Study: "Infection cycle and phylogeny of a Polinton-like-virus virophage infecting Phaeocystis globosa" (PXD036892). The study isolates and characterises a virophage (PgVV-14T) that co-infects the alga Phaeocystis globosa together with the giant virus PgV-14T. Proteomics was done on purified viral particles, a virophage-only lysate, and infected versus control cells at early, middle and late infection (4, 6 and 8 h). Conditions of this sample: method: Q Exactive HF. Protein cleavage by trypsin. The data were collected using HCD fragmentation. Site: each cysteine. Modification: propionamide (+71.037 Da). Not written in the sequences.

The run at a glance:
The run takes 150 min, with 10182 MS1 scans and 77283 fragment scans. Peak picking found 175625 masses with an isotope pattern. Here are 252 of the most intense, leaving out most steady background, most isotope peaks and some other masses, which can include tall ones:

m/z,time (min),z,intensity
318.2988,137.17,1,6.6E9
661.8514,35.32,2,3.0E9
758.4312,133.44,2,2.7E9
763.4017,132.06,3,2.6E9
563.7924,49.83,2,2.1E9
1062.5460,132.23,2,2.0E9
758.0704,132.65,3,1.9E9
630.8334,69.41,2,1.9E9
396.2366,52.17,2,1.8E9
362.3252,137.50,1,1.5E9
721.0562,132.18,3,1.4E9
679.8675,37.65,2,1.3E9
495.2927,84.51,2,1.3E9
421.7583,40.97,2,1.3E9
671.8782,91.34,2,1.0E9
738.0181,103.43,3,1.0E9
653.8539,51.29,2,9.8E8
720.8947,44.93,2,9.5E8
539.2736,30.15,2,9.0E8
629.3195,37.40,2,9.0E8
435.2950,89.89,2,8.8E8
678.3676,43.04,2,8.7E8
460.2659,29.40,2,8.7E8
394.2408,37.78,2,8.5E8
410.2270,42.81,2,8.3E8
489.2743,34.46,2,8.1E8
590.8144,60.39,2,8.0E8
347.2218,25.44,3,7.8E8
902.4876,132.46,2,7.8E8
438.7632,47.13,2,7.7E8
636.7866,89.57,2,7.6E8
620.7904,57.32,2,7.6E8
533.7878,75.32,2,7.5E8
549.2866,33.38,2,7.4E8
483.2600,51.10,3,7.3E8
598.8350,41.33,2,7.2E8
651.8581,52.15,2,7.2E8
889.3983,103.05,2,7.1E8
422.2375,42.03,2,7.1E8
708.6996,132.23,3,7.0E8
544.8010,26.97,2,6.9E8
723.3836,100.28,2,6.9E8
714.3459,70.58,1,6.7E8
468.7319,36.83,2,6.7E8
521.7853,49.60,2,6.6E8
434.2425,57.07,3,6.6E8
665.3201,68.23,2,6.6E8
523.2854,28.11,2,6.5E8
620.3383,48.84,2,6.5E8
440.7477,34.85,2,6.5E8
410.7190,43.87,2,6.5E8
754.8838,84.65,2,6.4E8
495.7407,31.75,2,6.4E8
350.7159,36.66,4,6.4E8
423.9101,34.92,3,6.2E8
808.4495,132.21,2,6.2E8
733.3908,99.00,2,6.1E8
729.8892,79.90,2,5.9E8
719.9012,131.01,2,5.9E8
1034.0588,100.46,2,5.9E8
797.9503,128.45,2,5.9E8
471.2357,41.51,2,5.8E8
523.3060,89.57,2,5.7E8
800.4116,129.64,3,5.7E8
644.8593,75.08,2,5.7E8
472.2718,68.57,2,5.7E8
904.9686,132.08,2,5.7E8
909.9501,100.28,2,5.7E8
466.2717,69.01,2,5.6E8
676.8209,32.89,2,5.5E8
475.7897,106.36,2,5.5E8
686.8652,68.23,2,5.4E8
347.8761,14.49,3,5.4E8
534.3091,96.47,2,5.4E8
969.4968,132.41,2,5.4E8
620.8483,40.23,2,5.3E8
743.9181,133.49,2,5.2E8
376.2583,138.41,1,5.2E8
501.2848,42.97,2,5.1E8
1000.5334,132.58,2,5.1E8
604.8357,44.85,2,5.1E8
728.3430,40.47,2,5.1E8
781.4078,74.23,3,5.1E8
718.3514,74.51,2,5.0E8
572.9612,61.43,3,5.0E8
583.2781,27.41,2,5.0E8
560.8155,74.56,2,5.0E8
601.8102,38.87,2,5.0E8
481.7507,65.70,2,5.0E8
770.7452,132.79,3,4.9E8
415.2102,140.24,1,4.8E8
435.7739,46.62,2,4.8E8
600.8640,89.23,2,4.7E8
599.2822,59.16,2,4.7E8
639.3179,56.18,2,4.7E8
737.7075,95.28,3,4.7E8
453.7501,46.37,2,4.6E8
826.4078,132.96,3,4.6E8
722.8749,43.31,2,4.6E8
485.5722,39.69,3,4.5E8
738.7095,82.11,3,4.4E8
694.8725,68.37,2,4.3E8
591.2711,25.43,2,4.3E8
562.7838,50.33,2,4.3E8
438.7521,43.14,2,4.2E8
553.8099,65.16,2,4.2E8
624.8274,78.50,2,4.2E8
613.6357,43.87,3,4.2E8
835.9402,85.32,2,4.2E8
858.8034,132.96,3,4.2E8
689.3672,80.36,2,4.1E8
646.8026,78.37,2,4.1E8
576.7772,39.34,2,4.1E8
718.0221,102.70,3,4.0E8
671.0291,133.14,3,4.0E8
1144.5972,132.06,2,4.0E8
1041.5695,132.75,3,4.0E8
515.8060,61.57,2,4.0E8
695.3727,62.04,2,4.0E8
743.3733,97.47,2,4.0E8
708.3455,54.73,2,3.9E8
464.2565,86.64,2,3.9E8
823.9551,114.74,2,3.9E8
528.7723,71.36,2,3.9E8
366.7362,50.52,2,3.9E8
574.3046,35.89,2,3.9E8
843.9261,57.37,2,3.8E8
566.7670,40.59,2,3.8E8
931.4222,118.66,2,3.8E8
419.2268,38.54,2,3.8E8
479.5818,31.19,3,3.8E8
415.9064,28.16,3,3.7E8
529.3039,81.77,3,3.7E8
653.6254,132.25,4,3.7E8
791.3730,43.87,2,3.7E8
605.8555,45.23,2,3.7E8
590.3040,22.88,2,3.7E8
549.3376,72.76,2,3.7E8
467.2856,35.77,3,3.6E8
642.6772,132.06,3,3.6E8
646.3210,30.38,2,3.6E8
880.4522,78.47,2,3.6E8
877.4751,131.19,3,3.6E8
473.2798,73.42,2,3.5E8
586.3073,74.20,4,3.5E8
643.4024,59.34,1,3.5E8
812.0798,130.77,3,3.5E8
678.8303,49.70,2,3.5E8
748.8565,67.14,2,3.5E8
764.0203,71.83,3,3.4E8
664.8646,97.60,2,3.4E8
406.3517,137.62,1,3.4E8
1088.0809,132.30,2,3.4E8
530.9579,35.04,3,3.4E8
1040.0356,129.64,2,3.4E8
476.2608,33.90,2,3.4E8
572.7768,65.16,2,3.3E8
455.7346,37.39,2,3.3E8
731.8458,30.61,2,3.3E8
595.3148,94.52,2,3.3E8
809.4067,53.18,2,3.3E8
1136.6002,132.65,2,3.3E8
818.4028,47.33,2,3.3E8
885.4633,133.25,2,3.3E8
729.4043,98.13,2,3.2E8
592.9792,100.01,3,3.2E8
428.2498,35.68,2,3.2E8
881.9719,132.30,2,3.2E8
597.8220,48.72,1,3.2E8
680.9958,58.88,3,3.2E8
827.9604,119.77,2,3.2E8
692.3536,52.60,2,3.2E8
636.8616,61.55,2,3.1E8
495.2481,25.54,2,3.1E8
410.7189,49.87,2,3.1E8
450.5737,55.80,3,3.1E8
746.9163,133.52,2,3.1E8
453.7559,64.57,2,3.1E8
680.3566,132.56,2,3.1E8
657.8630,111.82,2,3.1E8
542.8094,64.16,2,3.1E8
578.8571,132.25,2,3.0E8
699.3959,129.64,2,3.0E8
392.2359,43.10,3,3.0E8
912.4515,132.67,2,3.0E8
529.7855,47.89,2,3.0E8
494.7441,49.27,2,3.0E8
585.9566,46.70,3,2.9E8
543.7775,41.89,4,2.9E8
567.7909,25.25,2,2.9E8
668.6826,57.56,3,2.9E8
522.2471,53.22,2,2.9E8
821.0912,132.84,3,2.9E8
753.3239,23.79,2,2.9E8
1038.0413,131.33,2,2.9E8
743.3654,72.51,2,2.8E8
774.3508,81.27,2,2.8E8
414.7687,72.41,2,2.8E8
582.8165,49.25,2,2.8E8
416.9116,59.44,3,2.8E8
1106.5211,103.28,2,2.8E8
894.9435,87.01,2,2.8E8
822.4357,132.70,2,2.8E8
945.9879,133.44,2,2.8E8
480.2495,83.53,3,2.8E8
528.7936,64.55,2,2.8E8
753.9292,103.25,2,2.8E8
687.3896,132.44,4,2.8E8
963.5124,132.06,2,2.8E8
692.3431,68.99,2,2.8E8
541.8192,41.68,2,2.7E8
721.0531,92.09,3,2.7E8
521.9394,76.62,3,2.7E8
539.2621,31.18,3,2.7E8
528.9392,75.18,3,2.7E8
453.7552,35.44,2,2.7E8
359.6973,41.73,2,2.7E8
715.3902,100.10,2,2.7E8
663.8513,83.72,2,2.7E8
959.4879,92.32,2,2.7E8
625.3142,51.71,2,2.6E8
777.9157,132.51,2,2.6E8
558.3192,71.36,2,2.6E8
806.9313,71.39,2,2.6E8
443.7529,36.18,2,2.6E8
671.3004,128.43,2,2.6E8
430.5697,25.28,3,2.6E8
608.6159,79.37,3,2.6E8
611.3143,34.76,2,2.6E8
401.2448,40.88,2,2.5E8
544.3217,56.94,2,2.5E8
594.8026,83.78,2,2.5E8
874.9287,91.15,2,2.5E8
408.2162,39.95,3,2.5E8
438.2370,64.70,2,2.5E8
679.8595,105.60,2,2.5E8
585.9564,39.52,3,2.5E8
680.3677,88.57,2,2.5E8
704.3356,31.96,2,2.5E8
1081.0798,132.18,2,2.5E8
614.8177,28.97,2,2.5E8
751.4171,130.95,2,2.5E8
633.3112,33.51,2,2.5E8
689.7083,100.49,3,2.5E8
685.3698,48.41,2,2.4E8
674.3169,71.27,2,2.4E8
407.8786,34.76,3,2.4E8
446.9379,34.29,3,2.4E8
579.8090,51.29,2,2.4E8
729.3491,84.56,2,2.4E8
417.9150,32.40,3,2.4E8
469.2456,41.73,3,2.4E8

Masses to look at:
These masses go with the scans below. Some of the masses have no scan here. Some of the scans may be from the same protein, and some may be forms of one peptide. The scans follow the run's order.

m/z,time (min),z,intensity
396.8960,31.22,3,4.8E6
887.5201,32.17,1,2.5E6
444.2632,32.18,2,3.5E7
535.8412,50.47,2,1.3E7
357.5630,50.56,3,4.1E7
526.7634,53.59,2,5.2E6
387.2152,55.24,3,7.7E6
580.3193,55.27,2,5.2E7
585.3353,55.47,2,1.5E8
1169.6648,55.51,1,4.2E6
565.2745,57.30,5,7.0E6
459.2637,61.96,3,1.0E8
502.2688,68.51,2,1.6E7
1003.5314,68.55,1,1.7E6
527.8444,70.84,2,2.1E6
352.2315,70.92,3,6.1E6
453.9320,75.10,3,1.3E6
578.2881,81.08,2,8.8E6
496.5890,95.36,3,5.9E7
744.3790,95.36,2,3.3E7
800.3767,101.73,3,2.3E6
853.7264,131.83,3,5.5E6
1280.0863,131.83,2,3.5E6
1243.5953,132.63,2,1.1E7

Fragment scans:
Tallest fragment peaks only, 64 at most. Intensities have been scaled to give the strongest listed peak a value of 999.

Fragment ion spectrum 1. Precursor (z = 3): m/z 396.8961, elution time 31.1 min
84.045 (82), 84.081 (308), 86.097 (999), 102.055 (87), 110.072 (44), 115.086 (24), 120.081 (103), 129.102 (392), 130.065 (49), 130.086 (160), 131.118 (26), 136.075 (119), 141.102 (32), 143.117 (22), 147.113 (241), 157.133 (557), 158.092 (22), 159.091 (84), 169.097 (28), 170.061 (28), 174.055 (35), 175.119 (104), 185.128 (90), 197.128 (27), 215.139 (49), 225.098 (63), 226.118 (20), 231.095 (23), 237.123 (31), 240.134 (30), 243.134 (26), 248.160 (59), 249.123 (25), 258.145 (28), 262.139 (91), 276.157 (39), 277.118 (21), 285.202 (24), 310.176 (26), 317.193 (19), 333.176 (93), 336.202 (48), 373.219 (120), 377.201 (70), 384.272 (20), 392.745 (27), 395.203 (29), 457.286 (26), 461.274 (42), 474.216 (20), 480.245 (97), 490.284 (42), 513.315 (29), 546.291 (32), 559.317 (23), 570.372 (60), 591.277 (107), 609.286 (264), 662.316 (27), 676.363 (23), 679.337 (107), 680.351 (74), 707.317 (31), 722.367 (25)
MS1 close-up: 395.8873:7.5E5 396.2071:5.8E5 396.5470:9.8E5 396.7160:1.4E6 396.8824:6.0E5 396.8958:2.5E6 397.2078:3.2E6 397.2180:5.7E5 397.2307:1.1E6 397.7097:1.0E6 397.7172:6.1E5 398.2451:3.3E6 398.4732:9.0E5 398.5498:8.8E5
Putative IDs:
- RKVEWLTEK (prob. 0.99)
From: RNA helicase (PANT1444_LOCUS18692, A0A6T7TRS1, Phaeocystis antarctica)
What each peak is: y1+ = 147.113, y2+ = 276.157, y3+ = 377.201, y4+ = 490.284, y5+ = 676.363, b2+ = 285.202, b3+ = 384.272, b4+ = 513.315, y1-H2O+ = 129.102, y1-NH3+ = 130.086, y2-H2O+ = 258.145, b4-H2O++ = 248.160, imm E-H2O = 84.045, imm K-NH3 = 84.081, imm L/I = 86.097, imm E = 102.055, imm W = 159.091

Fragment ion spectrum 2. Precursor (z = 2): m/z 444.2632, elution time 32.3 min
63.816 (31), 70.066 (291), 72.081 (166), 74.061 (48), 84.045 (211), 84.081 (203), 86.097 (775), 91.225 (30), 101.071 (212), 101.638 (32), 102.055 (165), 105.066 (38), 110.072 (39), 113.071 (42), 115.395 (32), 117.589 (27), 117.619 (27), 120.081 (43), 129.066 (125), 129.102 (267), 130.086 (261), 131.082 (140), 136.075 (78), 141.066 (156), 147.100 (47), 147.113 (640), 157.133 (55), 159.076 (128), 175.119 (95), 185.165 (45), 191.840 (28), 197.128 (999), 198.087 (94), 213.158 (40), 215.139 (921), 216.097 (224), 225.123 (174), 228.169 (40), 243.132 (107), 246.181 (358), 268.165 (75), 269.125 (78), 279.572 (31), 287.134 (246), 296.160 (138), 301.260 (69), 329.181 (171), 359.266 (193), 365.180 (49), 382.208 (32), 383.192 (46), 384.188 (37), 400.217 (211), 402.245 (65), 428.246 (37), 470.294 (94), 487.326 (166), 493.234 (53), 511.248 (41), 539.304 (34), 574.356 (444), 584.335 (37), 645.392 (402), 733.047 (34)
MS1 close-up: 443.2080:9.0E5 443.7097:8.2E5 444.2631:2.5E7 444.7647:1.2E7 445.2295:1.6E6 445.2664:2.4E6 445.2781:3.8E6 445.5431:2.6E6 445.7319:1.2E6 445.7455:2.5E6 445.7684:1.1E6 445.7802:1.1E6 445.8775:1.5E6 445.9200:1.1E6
Putative IDs:
- ELASQIVK (prob. 0.99)
From: RNA helicase (PANT1444_LOCUS18692, A0A6T7TRS1, Phaeocystis antarctica)
What each peak is: y1+ = 147.113, y2+ = 246.181, y3+ = 359.266, y4+ = 487.326, y5+ = 574.356, y6+ = 645.392, b2+ = 243.132, y1-H2O+ = 129.102, y1-NH3+ = 130.086, y2-H2O+ = 228.169, y4-NH3+ = 470.294, b2-H2O+ = 225.123, b3-H2O+ = 296.160, b4-H2O+ = 383.192, b5-H2O+ = 511.248, a1+ = 102.055, a2+ = 215.139, internal AS-CO = 131.082, internal AS-H2O = 141.066, internal AS = 159.076, internal IV-CO = 185.165, internal SQ-H2O = 198.087, internal IV = 213.158, internal SQ = 216.097, internal ASQ-H2O = 269.125, internal ASQ = 287.134, internal SQI = 329.181, internal LASQ = 400.217, imm V = 72.081, imm E-H2O = 84.045, imm K-NH3 = 84.081, imm L/I = 86.097, imm Q = 101.071

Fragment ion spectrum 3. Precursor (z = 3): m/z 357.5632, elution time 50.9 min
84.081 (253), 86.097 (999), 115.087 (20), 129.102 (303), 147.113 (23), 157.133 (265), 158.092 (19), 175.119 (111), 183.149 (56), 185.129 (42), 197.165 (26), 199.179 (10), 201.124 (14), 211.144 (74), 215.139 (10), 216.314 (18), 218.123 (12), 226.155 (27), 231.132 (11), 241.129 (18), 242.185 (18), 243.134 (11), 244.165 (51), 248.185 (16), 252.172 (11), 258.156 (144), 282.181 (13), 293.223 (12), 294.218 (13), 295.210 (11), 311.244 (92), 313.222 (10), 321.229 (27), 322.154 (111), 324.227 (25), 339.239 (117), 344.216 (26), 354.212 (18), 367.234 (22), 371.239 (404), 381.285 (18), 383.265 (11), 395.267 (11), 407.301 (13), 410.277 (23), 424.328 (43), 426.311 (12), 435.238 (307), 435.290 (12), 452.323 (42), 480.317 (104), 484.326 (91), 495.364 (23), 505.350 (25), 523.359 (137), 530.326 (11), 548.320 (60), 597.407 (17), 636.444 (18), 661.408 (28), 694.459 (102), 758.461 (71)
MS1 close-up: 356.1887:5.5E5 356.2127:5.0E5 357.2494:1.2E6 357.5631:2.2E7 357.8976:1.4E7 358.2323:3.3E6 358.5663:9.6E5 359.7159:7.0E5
Putative IDs:
- AIKPLILM(ox)R (prob. 0.99)
From: RNA helicase (PANT1444_LOCUS18692, A0A6T7TRS1, Phaeocystis antarctica)
What each peak is: y1+ = 175.119, y2+ = 322.154, y3+ = 435.238, y3++ = 218.123, y4+ = 548.320, y5+ = 661.408, y6+ = 758.461, b2+ = 185.129, b3+ = 313.222, b4+ = 410.277, b5+ = 523.359, b6+ = 636.444, y1-NH3+ = 158.092, y2-CH4SO+ = 258.156, y3-CH4SO+ = 371.239, y4-CH4SO+ = 484.326, y5-CH4SO+ = 597.407, y6-CH4SO+ = 694.459, b3-H2O+ = 295.210, b5-H2O+ = 505.350, a2+ = 157.133, a5+ = 495.364, internal PL-CO = 183.149, internal PL = 211.144, internal KP = 226.155, internal IK = 242.185, internal PLI = 324.227, internal IKP = 339.239, internal IKPL = 452.323, imm K-NH3 = 84.081, imm L/I = 86.097

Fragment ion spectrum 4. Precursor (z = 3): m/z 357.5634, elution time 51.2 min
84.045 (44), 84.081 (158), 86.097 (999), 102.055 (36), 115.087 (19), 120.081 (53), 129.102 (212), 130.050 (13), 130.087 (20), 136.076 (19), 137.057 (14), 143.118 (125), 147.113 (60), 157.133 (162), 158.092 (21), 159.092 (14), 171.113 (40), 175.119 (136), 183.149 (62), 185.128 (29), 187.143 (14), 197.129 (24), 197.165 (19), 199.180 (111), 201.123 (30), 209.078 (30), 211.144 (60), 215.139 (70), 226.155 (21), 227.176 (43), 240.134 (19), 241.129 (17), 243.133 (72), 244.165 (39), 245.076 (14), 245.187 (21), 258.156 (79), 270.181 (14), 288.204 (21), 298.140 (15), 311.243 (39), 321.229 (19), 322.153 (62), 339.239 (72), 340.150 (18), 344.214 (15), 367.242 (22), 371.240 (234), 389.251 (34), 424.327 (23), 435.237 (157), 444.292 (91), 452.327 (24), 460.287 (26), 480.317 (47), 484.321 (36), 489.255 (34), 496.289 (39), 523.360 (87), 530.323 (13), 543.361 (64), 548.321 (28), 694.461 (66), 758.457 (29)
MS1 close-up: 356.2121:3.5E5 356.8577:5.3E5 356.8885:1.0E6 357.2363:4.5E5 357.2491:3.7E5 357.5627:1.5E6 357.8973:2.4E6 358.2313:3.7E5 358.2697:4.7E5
Same precursor as scan 3 and at about the same time. Recurring here: that scan's b2+, b5+, y1+, y2+, y3+, y4+ and y6+.
Putative IDs:
- AIKPLILM(ox)R (prob. 0.99)
From: RNA helicase (PANT1444_LOCUS18692, A0A6T7TRS1, Phaeocystis antarctica)
What each peak is: y1+ = 175.119, y2+ = 322.153, y3+ = 435.237, y4+ = 548.321, y6+ = 758.457, b2+ = 185.128, b5+ = 523.360, y1-NH3+ = 158.092, y2-CH4SO+ = 258.156, y3-CH4SO+ = 371.240, y4-CH4SO+ = 484.321, y6-CH4SO+ = 694.461, b4-NH3++ = 197.129, a2+ = 157.133, internal PL-CO = 183.149, internal LI-CO = 199.180, internal PL = 211.144, internal KP = 226.155, internal LI = 227.176, internal IKP = 339.239, imm K-NH3 = 84.081, imm L/I = 86.097

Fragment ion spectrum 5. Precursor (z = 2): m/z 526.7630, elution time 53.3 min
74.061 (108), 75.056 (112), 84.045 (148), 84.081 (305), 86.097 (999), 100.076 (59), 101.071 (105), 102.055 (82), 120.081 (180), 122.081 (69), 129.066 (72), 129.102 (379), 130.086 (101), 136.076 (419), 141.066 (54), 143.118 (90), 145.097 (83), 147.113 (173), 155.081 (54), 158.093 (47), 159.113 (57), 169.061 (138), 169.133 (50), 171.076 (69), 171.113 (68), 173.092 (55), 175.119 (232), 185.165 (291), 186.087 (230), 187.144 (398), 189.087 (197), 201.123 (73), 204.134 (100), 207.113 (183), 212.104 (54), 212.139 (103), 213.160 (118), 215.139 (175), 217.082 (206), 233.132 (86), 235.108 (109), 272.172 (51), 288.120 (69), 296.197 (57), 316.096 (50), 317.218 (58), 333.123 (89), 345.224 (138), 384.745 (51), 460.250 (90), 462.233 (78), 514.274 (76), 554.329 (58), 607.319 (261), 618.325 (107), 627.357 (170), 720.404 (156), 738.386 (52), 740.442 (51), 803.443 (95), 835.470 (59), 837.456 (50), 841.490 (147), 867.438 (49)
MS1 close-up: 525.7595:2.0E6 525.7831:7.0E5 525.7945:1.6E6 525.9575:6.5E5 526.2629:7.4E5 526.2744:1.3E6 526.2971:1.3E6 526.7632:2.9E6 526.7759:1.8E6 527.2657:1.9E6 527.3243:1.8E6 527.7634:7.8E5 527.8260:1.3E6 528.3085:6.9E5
Putative IDs:
- GQM(ox)IFDAVR (prob. 0.99)
From: AD domain-containing protein (PANT1444_LOCUS9150, A0A7S0HMG9, Phaeocystis antarctica)
What each peak is: y1+ = 175.119, y3+ = 345.224, y4+ = 460.250, y5+ = 607.319, y6+ = 720.404, y7+ = 867.438, b2+ = 186.087, b3+ = 333.123, y7-CH4SO+ = 803.443, b2-NH3+ = 169.061, b3-NH3+ = 316.096, a2+ = 158.093, imm Q-NH3 = 84.045, imm L/I = 86.097, imm Q = 101.071, imm F = 120.081

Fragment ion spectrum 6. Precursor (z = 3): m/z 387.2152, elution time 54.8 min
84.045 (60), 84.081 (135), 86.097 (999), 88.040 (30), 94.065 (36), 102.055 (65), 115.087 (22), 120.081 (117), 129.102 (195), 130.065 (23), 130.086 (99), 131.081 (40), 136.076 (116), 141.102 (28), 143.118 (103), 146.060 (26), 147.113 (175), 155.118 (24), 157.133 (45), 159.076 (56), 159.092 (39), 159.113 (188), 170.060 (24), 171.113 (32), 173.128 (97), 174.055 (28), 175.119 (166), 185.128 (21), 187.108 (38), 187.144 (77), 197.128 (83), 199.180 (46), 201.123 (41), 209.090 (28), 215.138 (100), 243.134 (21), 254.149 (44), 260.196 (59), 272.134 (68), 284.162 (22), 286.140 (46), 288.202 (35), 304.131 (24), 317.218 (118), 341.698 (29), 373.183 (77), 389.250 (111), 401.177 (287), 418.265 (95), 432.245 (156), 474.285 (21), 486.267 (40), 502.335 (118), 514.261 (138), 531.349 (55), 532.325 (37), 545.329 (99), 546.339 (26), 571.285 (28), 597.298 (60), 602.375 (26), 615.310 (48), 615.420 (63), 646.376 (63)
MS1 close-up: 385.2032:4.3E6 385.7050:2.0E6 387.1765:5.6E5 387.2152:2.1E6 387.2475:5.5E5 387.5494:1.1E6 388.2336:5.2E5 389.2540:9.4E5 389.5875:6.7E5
Putative IDs:
- RDELTLDGIK (prob. 0.99)
From: RNA helicase (PANT1444_LOCUS18692, A0A6T7TRS1, Phaeocystis antarctica)
What each peak is: y1+ = 147.113, y2+ = 260.196, y3+ = 317.218, y3++ = 159.113, y4+ = 432.245, y5+ = 545.329, y6+ = 646.376, b2+ = 272.134, b3+ = 401.177, b4+ = 514.261, b5+ = 615.310, y1-H2O+ = 129.102, y1-NH3+ = 130.086, b5-H2O+ = 597.298, a3+ = 373.183, a4+ = 486.267, internal GI-CO = 143.118, internal GI = 171.113, internal LT-CO = 187.144, internal LT-H2O = 197.128, internal LT = 215.138, internal EL = 243.134, internal LDG = 286.140, imm E-H2O = 84.045, imm K-NH3 = 84.081, imm L/I = 86.097, imm D = 88.040, imm E = 102.055

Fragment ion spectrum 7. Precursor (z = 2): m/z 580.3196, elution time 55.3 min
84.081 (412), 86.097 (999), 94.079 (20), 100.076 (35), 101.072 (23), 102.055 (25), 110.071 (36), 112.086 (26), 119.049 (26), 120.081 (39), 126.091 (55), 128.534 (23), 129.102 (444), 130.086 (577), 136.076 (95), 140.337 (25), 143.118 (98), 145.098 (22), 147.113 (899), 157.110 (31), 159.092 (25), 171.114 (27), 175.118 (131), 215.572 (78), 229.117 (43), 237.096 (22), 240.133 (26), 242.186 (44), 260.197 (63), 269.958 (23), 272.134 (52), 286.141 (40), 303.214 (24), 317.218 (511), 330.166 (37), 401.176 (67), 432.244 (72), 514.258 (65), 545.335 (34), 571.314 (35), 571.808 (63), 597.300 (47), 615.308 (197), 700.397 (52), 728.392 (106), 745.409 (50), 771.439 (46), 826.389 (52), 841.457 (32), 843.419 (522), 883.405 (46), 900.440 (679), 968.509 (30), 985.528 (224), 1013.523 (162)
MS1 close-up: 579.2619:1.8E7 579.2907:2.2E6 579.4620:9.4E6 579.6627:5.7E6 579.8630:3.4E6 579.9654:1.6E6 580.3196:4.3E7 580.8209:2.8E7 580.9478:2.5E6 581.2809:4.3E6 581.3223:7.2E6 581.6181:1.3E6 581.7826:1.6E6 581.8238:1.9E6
The same neutral mass as scan 6, at another charge. The peaks in common include scan 6's b2+, b3+, b4+, b5+, y1+, y2+, y3+ and y4+.
Putative IDs:
- RDELTLDGIK (prob. 0.99)
From: RNA helicase (PANT1444_LOCUS18692, A0A6T7TRS1, Phaeocystis antarctica)
What each peak is: y1+ = 147.113, y2+ = 260.197, y3+ = 317.218, y4+ = 432.244, b2+ = 272.134, b3+ = 401.176, b4+ = 514.258, b5+ = 615.308, b6+ = 728.392, b7+ = 843.419, b8+ = 900.440, b9+ = 1013.523, y1-H2O+ = 129.102, y1-NH3+ = 130.086, y2-H2O+ = 242.186, b5-H2O+ = 597.300, b7-NH3+ = 826.389, b8-NH3+ = 883.405, a6+ = 700.397, a9+ = 985.528, precursor-H2O++ = 571.314, precursor-NH3++ = 571.808, internal GI-CO = 143.118, internal GI = 171.114, internal LD = 229.117, internal LDG = 286.141, internal TLD = 330.166, imm K-NH3 = 84.081, imm L/I = 86.097, imm E = 102.055, imm R-NH3 = 112.086

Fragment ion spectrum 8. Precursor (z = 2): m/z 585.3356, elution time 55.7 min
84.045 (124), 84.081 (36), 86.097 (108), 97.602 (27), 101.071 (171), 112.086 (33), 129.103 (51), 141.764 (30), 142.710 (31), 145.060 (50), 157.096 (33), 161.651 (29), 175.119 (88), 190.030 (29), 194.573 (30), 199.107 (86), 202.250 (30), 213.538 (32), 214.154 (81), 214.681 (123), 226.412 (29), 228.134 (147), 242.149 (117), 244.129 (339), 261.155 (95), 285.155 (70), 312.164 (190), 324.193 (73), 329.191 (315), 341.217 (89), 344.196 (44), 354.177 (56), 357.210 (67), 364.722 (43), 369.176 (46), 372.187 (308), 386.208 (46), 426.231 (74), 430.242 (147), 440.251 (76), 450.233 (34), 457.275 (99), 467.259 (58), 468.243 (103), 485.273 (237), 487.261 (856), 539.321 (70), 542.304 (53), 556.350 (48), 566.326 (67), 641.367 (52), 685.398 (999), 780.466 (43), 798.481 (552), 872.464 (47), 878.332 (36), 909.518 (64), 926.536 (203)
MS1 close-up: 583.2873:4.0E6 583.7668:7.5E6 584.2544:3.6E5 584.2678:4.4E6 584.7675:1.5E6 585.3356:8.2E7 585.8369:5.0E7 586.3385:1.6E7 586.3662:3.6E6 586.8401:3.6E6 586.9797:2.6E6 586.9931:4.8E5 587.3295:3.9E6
Putative IDs:
- SGVQLVVGTPGR (prob. 0.99)
From: RNA helicase (PANT1444_LOCUS18692, A0A6T7TRS1, Phaeocystis antarctica)
What each peak is: y1+ = 175.119, y3+ = 329.191, y4+ = 430.242, y5+ = 487.261, y7+ = 685.398, y8+ = 798.481, y9+ = 926.536, b2+ = 145.060, b3+ = 244.129, b4+ = 372.187, b5+ = 485.273, y3-NH3+ = 312.164, y6-NH3++ = 285.155, y8-H2O+ = 780.466, y9-NH3+ = 909.518, b4-H2O+ = 354.177, b5-H2O+ = 467.259, b5-NH3+ = 468.243, b6-H2O+ = 566.326, a5+ = 457.275, internal GV-CO = 129.103, internal GV = 157.096, internal TP = 199.107, internal QL-CO = 214.154, internal VQ = 228.134, internal QL = 242.149, internal VQL = 341.217, internal VVGT = 357.210, imm Q-NH3 = 84.045, imm L/I = 86.097, imm Q = 101.071, imm R-NH3 = 112.086

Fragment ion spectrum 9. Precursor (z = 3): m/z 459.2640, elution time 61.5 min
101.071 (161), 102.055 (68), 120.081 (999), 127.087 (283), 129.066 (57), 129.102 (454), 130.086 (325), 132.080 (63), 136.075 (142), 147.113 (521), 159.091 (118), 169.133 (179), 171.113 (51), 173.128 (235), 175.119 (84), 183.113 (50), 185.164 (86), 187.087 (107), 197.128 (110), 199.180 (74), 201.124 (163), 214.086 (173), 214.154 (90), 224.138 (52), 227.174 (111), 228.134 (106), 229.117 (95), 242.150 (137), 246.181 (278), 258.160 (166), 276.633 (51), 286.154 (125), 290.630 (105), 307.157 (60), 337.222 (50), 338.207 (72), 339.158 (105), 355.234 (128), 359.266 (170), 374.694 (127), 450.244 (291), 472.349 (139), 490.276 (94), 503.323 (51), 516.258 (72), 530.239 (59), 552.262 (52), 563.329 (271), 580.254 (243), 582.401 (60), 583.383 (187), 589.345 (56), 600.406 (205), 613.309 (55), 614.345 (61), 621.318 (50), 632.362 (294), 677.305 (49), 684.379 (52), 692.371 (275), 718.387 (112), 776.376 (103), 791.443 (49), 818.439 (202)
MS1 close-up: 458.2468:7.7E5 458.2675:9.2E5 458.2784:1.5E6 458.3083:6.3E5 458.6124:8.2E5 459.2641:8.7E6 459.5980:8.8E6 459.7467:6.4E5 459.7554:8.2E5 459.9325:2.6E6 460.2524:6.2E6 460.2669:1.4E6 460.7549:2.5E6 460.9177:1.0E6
Putative IDs: none found

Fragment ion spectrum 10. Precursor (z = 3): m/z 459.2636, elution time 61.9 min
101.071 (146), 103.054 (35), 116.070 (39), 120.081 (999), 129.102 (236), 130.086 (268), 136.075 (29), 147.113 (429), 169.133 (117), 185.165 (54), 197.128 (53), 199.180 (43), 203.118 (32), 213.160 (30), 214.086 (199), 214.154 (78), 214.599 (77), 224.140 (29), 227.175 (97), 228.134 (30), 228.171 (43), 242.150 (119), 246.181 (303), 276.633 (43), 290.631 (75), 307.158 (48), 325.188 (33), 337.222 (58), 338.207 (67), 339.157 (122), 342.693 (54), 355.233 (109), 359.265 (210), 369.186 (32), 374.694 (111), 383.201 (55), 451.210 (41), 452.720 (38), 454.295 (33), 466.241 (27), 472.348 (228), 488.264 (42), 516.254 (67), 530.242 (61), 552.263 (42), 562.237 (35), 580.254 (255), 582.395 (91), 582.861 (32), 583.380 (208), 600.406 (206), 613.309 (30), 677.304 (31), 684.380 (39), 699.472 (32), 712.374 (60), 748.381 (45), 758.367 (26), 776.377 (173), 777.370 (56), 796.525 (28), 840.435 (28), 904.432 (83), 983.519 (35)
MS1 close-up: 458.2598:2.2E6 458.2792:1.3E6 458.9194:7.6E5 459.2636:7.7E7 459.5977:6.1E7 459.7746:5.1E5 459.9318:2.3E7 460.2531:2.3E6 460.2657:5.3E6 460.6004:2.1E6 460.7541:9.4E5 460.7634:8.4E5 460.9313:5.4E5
Putative IDs: unassigned

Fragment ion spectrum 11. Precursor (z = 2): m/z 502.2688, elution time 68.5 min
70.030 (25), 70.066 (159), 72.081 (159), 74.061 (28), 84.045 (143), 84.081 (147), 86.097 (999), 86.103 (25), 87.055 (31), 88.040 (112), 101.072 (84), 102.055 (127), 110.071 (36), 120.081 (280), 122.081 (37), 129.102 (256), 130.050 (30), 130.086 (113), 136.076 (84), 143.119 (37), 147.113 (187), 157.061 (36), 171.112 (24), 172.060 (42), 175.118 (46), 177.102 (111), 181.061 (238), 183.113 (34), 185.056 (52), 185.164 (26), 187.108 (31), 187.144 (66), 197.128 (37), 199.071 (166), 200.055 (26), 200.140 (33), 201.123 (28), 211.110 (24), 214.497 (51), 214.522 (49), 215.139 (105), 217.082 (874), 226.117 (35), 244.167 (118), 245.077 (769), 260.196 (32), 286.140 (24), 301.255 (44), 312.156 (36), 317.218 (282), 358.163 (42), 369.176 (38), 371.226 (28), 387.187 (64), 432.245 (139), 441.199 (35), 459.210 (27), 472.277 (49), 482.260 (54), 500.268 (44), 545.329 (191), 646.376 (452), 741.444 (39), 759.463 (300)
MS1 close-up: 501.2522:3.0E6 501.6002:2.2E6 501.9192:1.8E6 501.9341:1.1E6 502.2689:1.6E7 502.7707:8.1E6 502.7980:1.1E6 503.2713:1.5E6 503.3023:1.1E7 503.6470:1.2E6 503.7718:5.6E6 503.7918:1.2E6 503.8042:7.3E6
Against scan 6, the neutral mass is about 156.10 Da lighter. Recurring here: that scan's y1+, y2+, y3+, y4+, y5+ and y6+. Shifted by that mass: that scan's b3+ to 245.077 (b2+ here), b4+ to 358.163 (b3+ here), b5+ to 459.210 (b4+ here).
Putative IDs:
- DELTLDGIK (prob. 0.99)
From: RNA helicase (PANT1444_LOCUS18692, A0A6T7TRS1, Phaeocystis antarctica)
What each peak is: y1+ = 147.113, y2+ = 260.196, y3+ = 317.218, y4+ = 432.245, y5+ = 545.329, y6+ = 646.376, y7+ = 759.463, b2+ = 245.077, b3+ = 358.163, b4+ = 459.210, y1-H2O+ = 129.102, y1-NH3+ = 130.086, y7-H2O+ = 741.444, y7-H2O++ = 371.226, b4-H2O+ = 441.199, a1+ = 88.040, a2+ = 217.082, internal GI-CO = 143.119, internal GI = 171.112, internal LT-CO = 187.144, internal LT-H2O = 197.128, internal LT = 215.139, internal LDG = 286.140, internal TLDG = 387.187, imm T = 74.061, imm E-H2O = 84.045, imm K-NH3 = 84.081, imm L/I = 86.097, imm E = 102.055

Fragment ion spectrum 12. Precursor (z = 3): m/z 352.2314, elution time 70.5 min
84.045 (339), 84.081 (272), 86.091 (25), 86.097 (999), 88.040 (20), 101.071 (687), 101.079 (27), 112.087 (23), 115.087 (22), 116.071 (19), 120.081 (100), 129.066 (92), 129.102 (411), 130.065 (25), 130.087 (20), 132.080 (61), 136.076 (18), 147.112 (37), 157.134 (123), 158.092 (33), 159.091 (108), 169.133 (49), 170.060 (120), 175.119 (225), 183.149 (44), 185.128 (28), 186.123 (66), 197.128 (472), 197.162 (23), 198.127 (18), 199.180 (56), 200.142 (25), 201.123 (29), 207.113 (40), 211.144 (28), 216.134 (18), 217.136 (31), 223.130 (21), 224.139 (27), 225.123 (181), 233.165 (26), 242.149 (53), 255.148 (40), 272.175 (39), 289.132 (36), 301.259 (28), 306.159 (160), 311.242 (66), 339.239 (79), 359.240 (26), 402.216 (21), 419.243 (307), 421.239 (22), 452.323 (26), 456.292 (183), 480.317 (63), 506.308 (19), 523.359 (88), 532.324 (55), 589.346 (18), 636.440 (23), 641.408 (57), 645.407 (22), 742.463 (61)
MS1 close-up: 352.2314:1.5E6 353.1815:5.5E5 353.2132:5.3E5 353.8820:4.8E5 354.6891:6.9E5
Relative to scan 3, this peptide measures about 16.00 Da lighter. Shared peaks include scan 3's b2+, b5+, b6+ and y1+. Moved by the same mass: scan 3's y2+ to 306.159, y3+ to 419.243, y4+ to 532.324, y5+ to 645.407, y6+ to 742.463.
Putative IDs:
- AIKPLILMR (prob. 0.99)
From: RNA helicase (PANT1444_LOCUS18692, A0A6T7TRS1, Phaeocystis antarctica)
What each peak is: y1+ = 175.119, y2+ = 306.159, y3+ = 419.243, y4+ = 532.324, y5+ = 645.407, y6+ = 742.463, b2+ = 185.128, b5+ = 523.359, b6+ = 636.440, y1-NH3+ = 158.092, y2-NH3+ = 289.132, y3-NH3+ = 402.216, b4-NH3++ = 197.128, a2+ = 157.134, internal PL-CO = 183.149, internal PL = 211.144, internal IKP = 339.239, internal IKPL = 452.323, imm K-NH3 = 84.081, imm L/I = 86.097, imm R-NH3 = 112.087

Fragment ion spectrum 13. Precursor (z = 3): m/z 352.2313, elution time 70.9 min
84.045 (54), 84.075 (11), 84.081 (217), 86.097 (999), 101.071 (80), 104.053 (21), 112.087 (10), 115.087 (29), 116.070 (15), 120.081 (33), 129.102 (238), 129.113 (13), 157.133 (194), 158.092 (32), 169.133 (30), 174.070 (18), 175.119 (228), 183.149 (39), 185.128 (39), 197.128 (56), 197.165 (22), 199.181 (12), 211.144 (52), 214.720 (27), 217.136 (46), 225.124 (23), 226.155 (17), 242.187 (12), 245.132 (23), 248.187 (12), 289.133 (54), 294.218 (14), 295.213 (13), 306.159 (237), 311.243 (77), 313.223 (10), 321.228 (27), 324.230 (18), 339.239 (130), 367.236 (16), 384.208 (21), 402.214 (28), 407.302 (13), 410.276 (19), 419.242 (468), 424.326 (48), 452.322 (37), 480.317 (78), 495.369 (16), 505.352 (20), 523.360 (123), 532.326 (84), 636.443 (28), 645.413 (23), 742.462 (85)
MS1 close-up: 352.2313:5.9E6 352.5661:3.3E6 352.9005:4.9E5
The same precursor as scan 12 and at about the same time. Recurring here: scan 12's b5+, b6+, y1+, y2+, y3+, y4+, y5+ and y6+.
Putative IDs:
- AIKPLILMR (prob. 0.99)
From: RNA helicase (PANT1444_LOCUS18692, A0A6T7TRS1, Phaeocystis antarctica)
What each peak is: y1+ = 175.119, y2+ = 306.159, y3+ = 419.242, y4+ = 532.326, y5+ = 645.413, y6+ = 742.462, b2+ = 185.128, b3+ = 313.223, b4+ = 410.276, b5+ = 523.360, b6+ = 636.443, y1-NH3+ = 158.092, y2-NH3+ = 289.133, y3-NH3+ = 402.214, b3-H2O+ = 295.213, b4-NH3++ = 197.128, b5-H2O+ = 505.352, a2+ = 157.133, internal PL-CO = 183.149, internal PL = 211.144, internal LM-CO = 217.136, internal KP = 226.155, internal IK = 242.187, internal LM = 245.132, internal PLI = 324.230, internal IKP = 339.239, internal IKPL = 452.322, imm K-NH3 = 84.081, imm L/I = 86.097, imm M = 104.053, imm R-NH3 = 112.087, imm R = 129.113

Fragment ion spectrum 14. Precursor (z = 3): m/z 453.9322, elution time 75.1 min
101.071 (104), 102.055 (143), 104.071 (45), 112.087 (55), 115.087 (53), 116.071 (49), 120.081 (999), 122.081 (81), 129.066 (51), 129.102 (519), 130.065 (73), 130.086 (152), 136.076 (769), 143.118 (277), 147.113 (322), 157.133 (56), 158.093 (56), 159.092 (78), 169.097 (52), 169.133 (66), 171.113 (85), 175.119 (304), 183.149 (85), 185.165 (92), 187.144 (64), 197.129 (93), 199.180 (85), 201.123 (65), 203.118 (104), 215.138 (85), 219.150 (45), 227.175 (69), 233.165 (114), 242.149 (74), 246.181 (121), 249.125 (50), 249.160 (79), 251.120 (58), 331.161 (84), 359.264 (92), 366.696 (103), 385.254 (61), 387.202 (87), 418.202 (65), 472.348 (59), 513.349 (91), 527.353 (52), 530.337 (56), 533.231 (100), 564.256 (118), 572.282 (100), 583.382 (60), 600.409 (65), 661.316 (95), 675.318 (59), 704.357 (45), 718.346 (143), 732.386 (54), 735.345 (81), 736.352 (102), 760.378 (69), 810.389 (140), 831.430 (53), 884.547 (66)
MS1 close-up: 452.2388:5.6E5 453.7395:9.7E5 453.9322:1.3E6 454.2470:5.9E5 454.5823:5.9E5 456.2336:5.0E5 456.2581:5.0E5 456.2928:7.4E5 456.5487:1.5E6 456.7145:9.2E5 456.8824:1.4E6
Putative IDs:
- FMRD(me)PVQILVK (prob. 0.55)
- FMR(me)DPVQILVK (prob. 0.35)
The peaks do not settle the modification site.
From: RNA helicase (PANT1444_LOCUS18692, A0A6T7TRS1, Phaeocystis antarctica)
What each peak is, taking the likeliest candidate: y1+ = 147.113, y2+ = 246.181, y3+ = 359.264, y4+ = 472.348, y5+ = 600.409, b4+ = 564.256, b5+ = 661.316, b5++ = 331.161, b6+ = 760.378, y1-H2O+ = 129.102, y1-NH3+ = 130.086, y5-NH3+ = 583.382, a2+ = 251.120, a6+ = 732.386, imm Q = 101.071, imm R-NH3 = 112.087, imm F = 120.081

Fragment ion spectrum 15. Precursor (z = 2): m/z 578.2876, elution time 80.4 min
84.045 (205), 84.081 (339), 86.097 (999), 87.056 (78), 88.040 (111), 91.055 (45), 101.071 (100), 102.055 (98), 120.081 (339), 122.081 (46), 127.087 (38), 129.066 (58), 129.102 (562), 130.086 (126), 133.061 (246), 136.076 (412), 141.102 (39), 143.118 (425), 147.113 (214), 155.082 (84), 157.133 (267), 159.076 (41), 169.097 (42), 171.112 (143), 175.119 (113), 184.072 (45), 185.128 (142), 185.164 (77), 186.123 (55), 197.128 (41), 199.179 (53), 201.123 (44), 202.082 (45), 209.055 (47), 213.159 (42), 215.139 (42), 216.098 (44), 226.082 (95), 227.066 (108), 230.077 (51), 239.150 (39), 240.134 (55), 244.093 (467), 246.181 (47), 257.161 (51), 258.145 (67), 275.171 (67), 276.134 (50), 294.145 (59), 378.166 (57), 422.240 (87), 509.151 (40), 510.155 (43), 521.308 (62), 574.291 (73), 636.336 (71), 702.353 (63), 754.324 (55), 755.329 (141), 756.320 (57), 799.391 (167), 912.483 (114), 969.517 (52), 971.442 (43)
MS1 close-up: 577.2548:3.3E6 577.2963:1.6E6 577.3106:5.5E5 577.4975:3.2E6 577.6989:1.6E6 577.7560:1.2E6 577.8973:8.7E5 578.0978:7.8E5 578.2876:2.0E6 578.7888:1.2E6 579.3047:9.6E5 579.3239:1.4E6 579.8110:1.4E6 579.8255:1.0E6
Putative IDs:
- DQIYDVFQK (prob. 0.99)
From: RNA helicase (PANT1444_LOCUS18692, A0A6T7TRS1, Phaeocystis antarctica)
What each peak is: y1+ = 147.113, y2+ = 275.171, y3+ = 422.240, y4+ = 521.308, y5+ = 636.336, y6+ = 799.391, y7+ = 912.483, b2+ = 244.093, y1-H2O+ = 129.102, y1-NH3+ = 130.086, y2-H2O+ = 257.161, y2-NH3+ = 258.145, b2-H2O+ = 226.082, b2-NH3+ = 227.066, a1+ = 88.040, a2+ = 216.098, internal FQ = 276.134, internal YDV = 378.166, imm Q-NH3 = 84.045, imm K-NH3 = 84.081, imm L/I = 86.097, imm Q = 101.071, imm F = 120.081, imm Y = 136.076

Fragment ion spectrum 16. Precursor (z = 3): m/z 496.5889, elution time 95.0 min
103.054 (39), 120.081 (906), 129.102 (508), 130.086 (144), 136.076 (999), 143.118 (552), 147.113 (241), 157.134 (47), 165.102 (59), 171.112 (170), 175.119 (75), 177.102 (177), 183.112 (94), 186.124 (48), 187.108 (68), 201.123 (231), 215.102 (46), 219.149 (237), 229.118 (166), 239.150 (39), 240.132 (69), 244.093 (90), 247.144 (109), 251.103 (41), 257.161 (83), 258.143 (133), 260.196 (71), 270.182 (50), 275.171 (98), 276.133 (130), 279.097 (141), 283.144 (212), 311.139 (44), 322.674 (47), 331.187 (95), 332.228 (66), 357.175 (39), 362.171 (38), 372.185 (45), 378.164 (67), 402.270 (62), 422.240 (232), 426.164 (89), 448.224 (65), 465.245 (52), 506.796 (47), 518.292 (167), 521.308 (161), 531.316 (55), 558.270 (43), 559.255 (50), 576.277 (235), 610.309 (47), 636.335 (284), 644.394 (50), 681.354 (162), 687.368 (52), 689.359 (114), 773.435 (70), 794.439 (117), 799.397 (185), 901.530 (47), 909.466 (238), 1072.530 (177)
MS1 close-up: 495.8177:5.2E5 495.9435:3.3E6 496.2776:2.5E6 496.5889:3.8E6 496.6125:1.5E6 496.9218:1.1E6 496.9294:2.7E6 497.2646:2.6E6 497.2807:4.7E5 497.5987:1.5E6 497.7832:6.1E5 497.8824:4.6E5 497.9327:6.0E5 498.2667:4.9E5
Relative to scan 15, the neutral mass is about 332.18 Da heavier. Shared peaks include scan 15's y1+, y2+, y3+, y4+, y5+ and y6+. Moved by the same mass: that scan's b2+ to 576.277 (b5+ here).
Putative IDs:
- GFKDQIYDVFQK (prob. 0.99)
From: RNA helicase (PANT1444_LOCUS18692, A0A6T7TRS1, Phaeocystis antarctica)
What each peak is: y1+ = 147.113, y2+ = 275.171, y3+ = 422.240, y4+ = 521.308, y5+ = 636.335, y6+ = 799.397, b5+ = 576.277, b6+ = 689.359, y1-H2O+ = 129.102, y1-NH3+ = 130.086, y2-H2O+ = 257.161, y2-NH3+ = 258.143, b5-H2O+ = 558.270, b5-NH3+ = 559.255, a2+ = 177.102, internal DV-CO = 187.108, internal DV = 215.102, internal VF-CO = 219.149, internal DQ = 244.093, internal VF = 247.144, internal YD-CO = 251.103, internal FQ = 276.133, internal YD = 279.097, internal DQI = 357.175, internal DVF = 362.171, internal KDQ = 372.185, internal YDV = 378.164, imm F = 120.081, imm Y = 136.076

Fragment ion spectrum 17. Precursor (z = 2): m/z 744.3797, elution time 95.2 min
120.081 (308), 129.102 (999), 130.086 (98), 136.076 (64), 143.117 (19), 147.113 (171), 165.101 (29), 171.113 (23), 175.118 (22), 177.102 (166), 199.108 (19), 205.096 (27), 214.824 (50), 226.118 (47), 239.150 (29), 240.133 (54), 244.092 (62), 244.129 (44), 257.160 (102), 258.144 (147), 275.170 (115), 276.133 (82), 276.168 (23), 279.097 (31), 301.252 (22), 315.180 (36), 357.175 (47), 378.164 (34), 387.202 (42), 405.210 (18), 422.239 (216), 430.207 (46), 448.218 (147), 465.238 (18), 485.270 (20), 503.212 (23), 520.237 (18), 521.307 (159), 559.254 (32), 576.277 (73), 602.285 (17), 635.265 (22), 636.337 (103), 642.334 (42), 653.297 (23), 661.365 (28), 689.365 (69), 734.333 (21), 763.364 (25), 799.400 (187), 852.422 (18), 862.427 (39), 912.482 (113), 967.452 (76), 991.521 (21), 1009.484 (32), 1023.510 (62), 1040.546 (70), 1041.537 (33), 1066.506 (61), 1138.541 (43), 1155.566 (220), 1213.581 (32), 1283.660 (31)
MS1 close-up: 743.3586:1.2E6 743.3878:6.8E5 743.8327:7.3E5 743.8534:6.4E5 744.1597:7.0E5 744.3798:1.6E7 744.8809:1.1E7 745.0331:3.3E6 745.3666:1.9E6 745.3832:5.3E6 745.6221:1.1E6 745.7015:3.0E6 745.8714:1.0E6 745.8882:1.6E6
The same neutral mass as scan 16, in a different charge state and at about the same time. Recurring here: scan 16's b5+, b6+, y1+, y2+, y3+, y4+, y5+ and y6+.
Putative IDs:
- GFKDQIYDVFQK (prob. 0.99)
From: RNA helicase (PANT1444_LOCUS18692, A0A6T7TRS1, Phaeocystis antarctica)
What each peak is: y1+ = 147.113, y2+ = 275.170, y3+ = 422.239, y4+ = 521.307, y5+ = 636.337, y6+ = 799.400, y7+ = 912.482, y8+ = 1040.546, y9+ = 1155.566, y10+ = 1283.660, y10++ = 642.334, b2+ = 205.096, b4+ = 448.218, b5+ = 576.277, b6+ = 689.365, b7+ = 852.422, b8+ = 967.452, b10+ = 1213.581, y1-H2O+ = 129.102, y1-NH3+ = 130.086, y2-H2O+ = 257.160, y2-NH3+ = 258.144, y3-NH3+ = 405.210, y8-NH3+ = 1023.510, y9-NH3+ = 1138.541, b3-H2O+ = 315.180, b4-H2O+ = 430.207, b5-NH3+ = 559.254, a2+ = 177.102, a6+ = 661.365, internal DQ = 244.092, internal KD = 244.129, internal FQ = 276.133, internal FK = 276.168, internal YD = 279.097, internal DQI = 357.175, internal YDV = 378.164, internal KDQI = 485.270, internal DQIY = 520.237, imm F = 120.081, imm Y = 136.076

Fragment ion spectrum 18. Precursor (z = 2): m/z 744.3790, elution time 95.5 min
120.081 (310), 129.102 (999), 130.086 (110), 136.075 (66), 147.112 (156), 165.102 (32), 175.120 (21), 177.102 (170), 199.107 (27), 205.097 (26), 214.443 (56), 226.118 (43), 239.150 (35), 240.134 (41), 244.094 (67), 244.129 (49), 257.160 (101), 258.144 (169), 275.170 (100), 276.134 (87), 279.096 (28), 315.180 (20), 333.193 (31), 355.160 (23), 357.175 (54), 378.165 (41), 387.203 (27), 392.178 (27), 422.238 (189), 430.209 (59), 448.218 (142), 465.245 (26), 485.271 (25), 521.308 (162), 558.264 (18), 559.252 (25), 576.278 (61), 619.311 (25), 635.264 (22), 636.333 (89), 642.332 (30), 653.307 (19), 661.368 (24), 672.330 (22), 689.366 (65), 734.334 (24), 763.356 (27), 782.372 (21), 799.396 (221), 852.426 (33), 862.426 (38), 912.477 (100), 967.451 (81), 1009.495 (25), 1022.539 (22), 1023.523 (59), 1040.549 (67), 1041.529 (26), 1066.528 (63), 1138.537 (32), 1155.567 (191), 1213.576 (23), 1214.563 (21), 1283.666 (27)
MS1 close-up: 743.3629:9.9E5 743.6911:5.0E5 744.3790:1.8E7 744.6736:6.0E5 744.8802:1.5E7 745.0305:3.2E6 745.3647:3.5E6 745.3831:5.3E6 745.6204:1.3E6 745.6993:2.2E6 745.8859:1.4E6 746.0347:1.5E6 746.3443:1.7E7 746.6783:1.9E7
Same precursor as scan 17 and at about the same time. The peaks in common include that scan's y4+, y5+, y6+, y7+, y8+, y9+, y10+ and y10++.
Putative IDs:
- GFKDQIYDVFQK (prob. 0.99)
From: RNA helicase (PANT1444_LOCUS18692, A0A6T7TRS1, Phaeocystis antarctica)
What each peak is: y1+ = 147.112, y2+ = 275.170, y3+ = 422.238, y4+ = 521.308, y5+ = 636.333, y6+ = 799.396, y7+ = 912.477, y8+ = 1040.549, y9+ = 1155.567, y10+ = 1283.666, y10++ = 642.332, b2+ = 205.097, b3+ = 333.193, b4+ = 448.218, b5+ = 576.278, b6+ = 689.366, b7+ = 852.426, b8+ = 967.451, b9+ = 1066.528, b10+ = 1213.576, y1-H2O+ = 129.102, y1-NH3+ = 130.086, y2-H2O+ = 257.160, y2-NH3+ = 258.144, y5-NH3+ = 619.311, y6-NH3+ = 782.372, y8-H2O+ = 1022.539, y8-NH3+ = 1023.523, y9-NH3+ = 1138.537, b3-H2O+ = 315.180, b4-H2O+ = 430.209, b5-H2O+ = 558.264, b5-NH3+ = 559.252, b6-NH3+ = 672.330, a2+ = 177.102, a6+ = 661.368, internal DQ = 244.094, internal KD = 244.129, internal FQ = 276.134, internal YD = 279.096, internal DQI = 357.175, internal YDV = 378.165, internal IYD = 392.178, internal KDQI = 485.271, imm F = 120.081, imm Y = 136.075

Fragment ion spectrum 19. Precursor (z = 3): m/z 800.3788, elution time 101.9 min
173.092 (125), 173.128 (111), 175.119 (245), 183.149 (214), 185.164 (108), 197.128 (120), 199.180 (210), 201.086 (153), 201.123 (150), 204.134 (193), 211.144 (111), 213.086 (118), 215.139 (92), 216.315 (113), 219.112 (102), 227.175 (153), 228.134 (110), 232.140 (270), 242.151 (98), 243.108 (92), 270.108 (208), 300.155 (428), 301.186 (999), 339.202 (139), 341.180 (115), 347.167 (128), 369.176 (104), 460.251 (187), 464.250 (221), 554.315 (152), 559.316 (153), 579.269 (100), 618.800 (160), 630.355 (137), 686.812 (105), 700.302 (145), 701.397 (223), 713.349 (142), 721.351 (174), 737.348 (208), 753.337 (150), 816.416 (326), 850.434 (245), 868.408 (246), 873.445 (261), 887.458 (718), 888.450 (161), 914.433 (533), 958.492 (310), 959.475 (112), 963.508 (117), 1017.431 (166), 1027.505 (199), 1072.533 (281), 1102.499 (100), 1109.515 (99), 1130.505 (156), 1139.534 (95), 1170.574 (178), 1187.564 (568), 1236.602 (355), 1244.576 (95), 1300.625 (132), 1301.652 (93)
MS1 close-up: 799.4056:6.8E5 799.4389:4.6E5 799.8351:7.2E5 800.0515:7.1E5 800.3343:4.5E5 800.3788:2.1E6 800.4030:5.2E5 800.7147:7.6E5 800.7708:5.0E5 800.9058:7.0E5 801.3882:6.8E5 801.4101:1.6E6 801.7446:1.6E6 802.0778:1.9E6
Putative IDs: unknown

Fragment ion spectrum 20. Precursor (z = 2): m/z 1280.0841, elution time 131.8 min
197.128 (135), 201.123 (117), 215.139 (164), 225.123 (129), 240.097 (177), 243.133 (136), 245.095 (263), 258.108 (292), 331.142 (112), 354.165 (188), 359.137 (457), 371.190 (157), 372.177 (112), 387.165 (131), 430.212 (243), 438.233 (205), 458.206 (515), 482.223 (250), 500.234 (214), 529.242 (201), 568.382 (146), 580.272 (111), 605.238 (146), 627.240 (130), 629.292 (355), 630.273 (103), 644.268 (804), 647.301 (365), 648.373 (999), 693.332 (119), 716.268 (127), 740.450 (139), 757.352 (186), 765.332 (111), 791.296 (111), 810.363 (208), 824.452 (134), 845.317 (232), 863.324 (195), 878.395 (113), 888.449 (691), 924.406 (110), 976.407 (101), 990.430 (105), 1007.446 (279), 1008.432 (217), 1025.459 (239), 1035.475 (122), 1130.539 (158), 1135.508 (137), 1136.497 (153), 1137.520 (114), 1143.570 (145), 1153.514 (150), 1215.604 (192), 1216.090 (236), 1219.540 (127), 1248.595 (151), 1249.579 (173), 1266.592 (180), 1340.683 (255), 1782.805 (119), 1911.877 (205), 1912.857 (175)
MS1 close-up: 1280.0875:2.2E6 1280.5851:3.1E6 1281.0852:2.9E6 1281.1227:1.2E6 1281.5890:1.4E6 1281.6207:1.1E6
Putative IDs:
- EIEQFYNTQIEEM(ox)PM(ox)NVADLI (prob. 0.99)
From: RNA helicase (PANT1444_LOCUS18692, A0A6T7TRS1, Phaeocystis antarctica)
What each peak is: y8+ = 888.449, y9+ = 1035.475, y16+ = 1912.857, b2+ = 243.133, b3+ = 372.177, b4+ = 500.234, b5+ = 647.301, b6+ = 810.363, b7+ = 924.406, b8+ = 1025.459, b9+ = 1153.514, b10+ = 1266.592, y8-CH4SO+ = 824.452, b2-H2O+ = 225.123, b3-H2O+ = 354.165, b4-H2O+ = 482.223, b5-H2O+ = 629.292, b5-NH3+ = 630.273, b8-H2O+ = 1007.446, b8-NH3+ = 1008.432, b9-H2O+ = 1135.508, b9-NH3+ = 1136.497, b10-H2O+ = 1248.595, b10-NH3+ = 1249.579, a2+ = 215.139, internal PM(ox)N = 359.137, internal IEQ = 371.190, internal PM(ox)NV = 458.206, internal PM(ox)NVA = 529.242, internal PM(ox)NVAD = 644.268

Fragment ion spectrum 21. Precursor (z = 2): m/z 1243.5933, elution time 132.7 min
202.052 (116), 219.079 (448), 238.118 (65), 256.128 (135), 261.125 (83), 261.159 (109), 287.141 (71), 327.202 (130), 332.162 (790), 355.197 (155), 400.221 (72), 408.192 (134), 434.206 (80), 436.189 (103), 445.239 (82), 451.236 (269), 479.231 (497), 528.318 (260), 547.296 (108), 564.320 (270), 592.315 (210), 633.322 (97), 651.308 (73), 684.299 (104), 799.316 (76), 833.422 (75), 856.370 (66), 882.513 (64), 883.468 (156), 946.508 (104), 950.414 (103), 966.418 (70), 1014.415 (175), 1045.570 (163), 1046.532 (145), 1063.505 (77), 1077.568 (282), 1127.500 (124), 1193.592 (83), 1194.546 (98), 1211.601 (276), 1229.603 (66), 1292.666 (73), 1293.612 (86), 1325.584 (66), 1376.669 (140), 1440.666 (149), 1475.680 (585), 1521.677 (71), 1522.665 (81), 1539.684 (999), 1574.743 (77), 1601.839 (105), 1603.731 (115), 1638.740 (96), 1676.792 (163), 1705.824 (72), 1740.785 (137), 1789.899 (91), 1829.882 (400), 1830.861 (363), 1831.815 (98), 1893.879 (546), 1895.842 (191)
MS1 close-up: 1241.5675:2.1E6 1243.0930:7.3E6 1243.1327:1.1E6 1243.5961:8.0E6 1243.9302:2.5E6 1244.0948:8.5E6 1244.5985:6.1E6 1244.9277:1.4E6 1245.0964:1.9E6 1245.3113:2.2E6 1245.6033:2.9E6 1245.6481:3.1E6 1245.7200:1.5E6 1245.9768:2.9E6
Putative IDs:
- ALAVDYIHYFVLDEADEM(ox)LSR (prob. 0.90)
From: RNA helicase (PANT1444_LOCUS18692, A0A6T7TRS1, Phaeocystis antarctica)
What each peak is: y5+ = 651.308, y8+ = 966.418, y10+ = 1194.546, y11+ = 1293.612, y12+ = 1440.666, y13+ = 1603.731, y14+ = 1740.785, b6+ = 633.322, b8+ = 883.468, b9+ = 1046.532, b10+ = 1193.592, b11+ = 1292.666, y11-CH4SO+ = 1229.603, y12-CH4SO+ = 1376.669, y14-CH4SO+ = 1676.792, precursor-CH4SO++ = 1211.601

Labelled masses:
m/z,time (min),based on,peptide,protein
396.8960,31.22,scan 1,RKVEWLTEK,RNA helicase (A0A6T7TRS1)
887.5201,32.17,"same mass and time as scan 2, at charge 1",ELASQIVK,RNA helicase (A0A6T7TRS1)
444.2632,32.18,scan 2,ELASQIVK,RNA helicase (A0A6T7TRS1)
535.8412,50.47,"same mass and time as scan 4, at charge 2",AIKPLILM(ox)R,RNA helicase (A0A6T7TRS1)
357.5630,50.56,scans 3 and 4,AIKPLILM(ox)R,RNA helicase (A0A6T7TRS1)
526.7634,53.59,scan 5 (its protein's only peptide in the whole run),GQM(ox)IFDAVR,AD domain-containing protein (A0A7S0HMG9) (rests on one peptide)
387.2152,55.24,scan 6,RDELTLDGIK,RNA helicase (A0A6T7TRS1)
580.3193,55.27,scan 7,RDELTLDGIK,RNA helicase (A0A6T7TRS1)
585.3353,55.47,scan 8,SGVQLVVGTPGR,RNA helicase (A0A6T7TRS1)
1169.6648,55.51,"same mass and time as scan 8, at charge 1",SGVQLVVGTPGR,RNA helicase (A0A6T7TRS1)
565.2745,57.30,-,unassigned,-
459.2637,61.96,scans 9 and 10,unassigned,-
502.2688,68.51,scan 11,DELTLDGIK,RNA helicase (A0A6T7TRS1)
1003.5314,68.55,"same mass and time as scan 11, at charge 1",DELTLDGIK,RNA helicase (A0A6T7TRS1)
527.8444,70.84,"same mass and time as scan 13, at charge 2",AIKPLILMR,RNA helicase (A0A6T7TRS1)
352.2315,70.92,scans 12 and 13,AIKPLILMR,RNA helicase (A0A6T7TRS1)
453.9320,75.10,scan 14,FMRD(me)PVQILVK (site uncertain),RNA helicase (A0A6T7TRS1)
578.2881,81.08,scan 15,DQIYDVFQK,RNA helicase (A0A6T7TRS1)
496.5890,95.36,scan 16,GFKDQIYDVFQK,RNA helicase (A0A6T7TRS1)
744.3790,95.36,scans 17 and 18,GFKDQIYDVFQK,RNA helicase (A0A6T7TRS1)
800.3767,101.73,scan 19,unassigned,-
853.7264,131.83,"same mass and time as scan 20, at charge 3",EIEQFYNTQIEEM(ox)PM(ox)NVADLI,RNA helicase (A0A6T7TRS1)
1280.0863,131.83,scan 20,EIEQFYNTQIEEM(ox)PM(ox)NVADLI,RNA helicase (A0A6T7TRS1)
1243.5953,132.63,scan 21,ALAVDYIHYFVLDEADEM(ox)LSR,RNA helicase (A0A6T7TRS1)

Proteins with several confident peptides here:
- Scans 1, 2, 3, 4, 6, 7, 8, 11, 12, 13, 14, 15, 16, 17, 18, 20 and 21: 11 peptides of RNA helicase (PANT1444_LOCUS18692, A0A6T7TRS1, Phaeocystis antarctica). These scans cover residues 52-60, 101-108, 139-150, 159-191, 216-236, 272-280 and 375-395 of its 395 residues.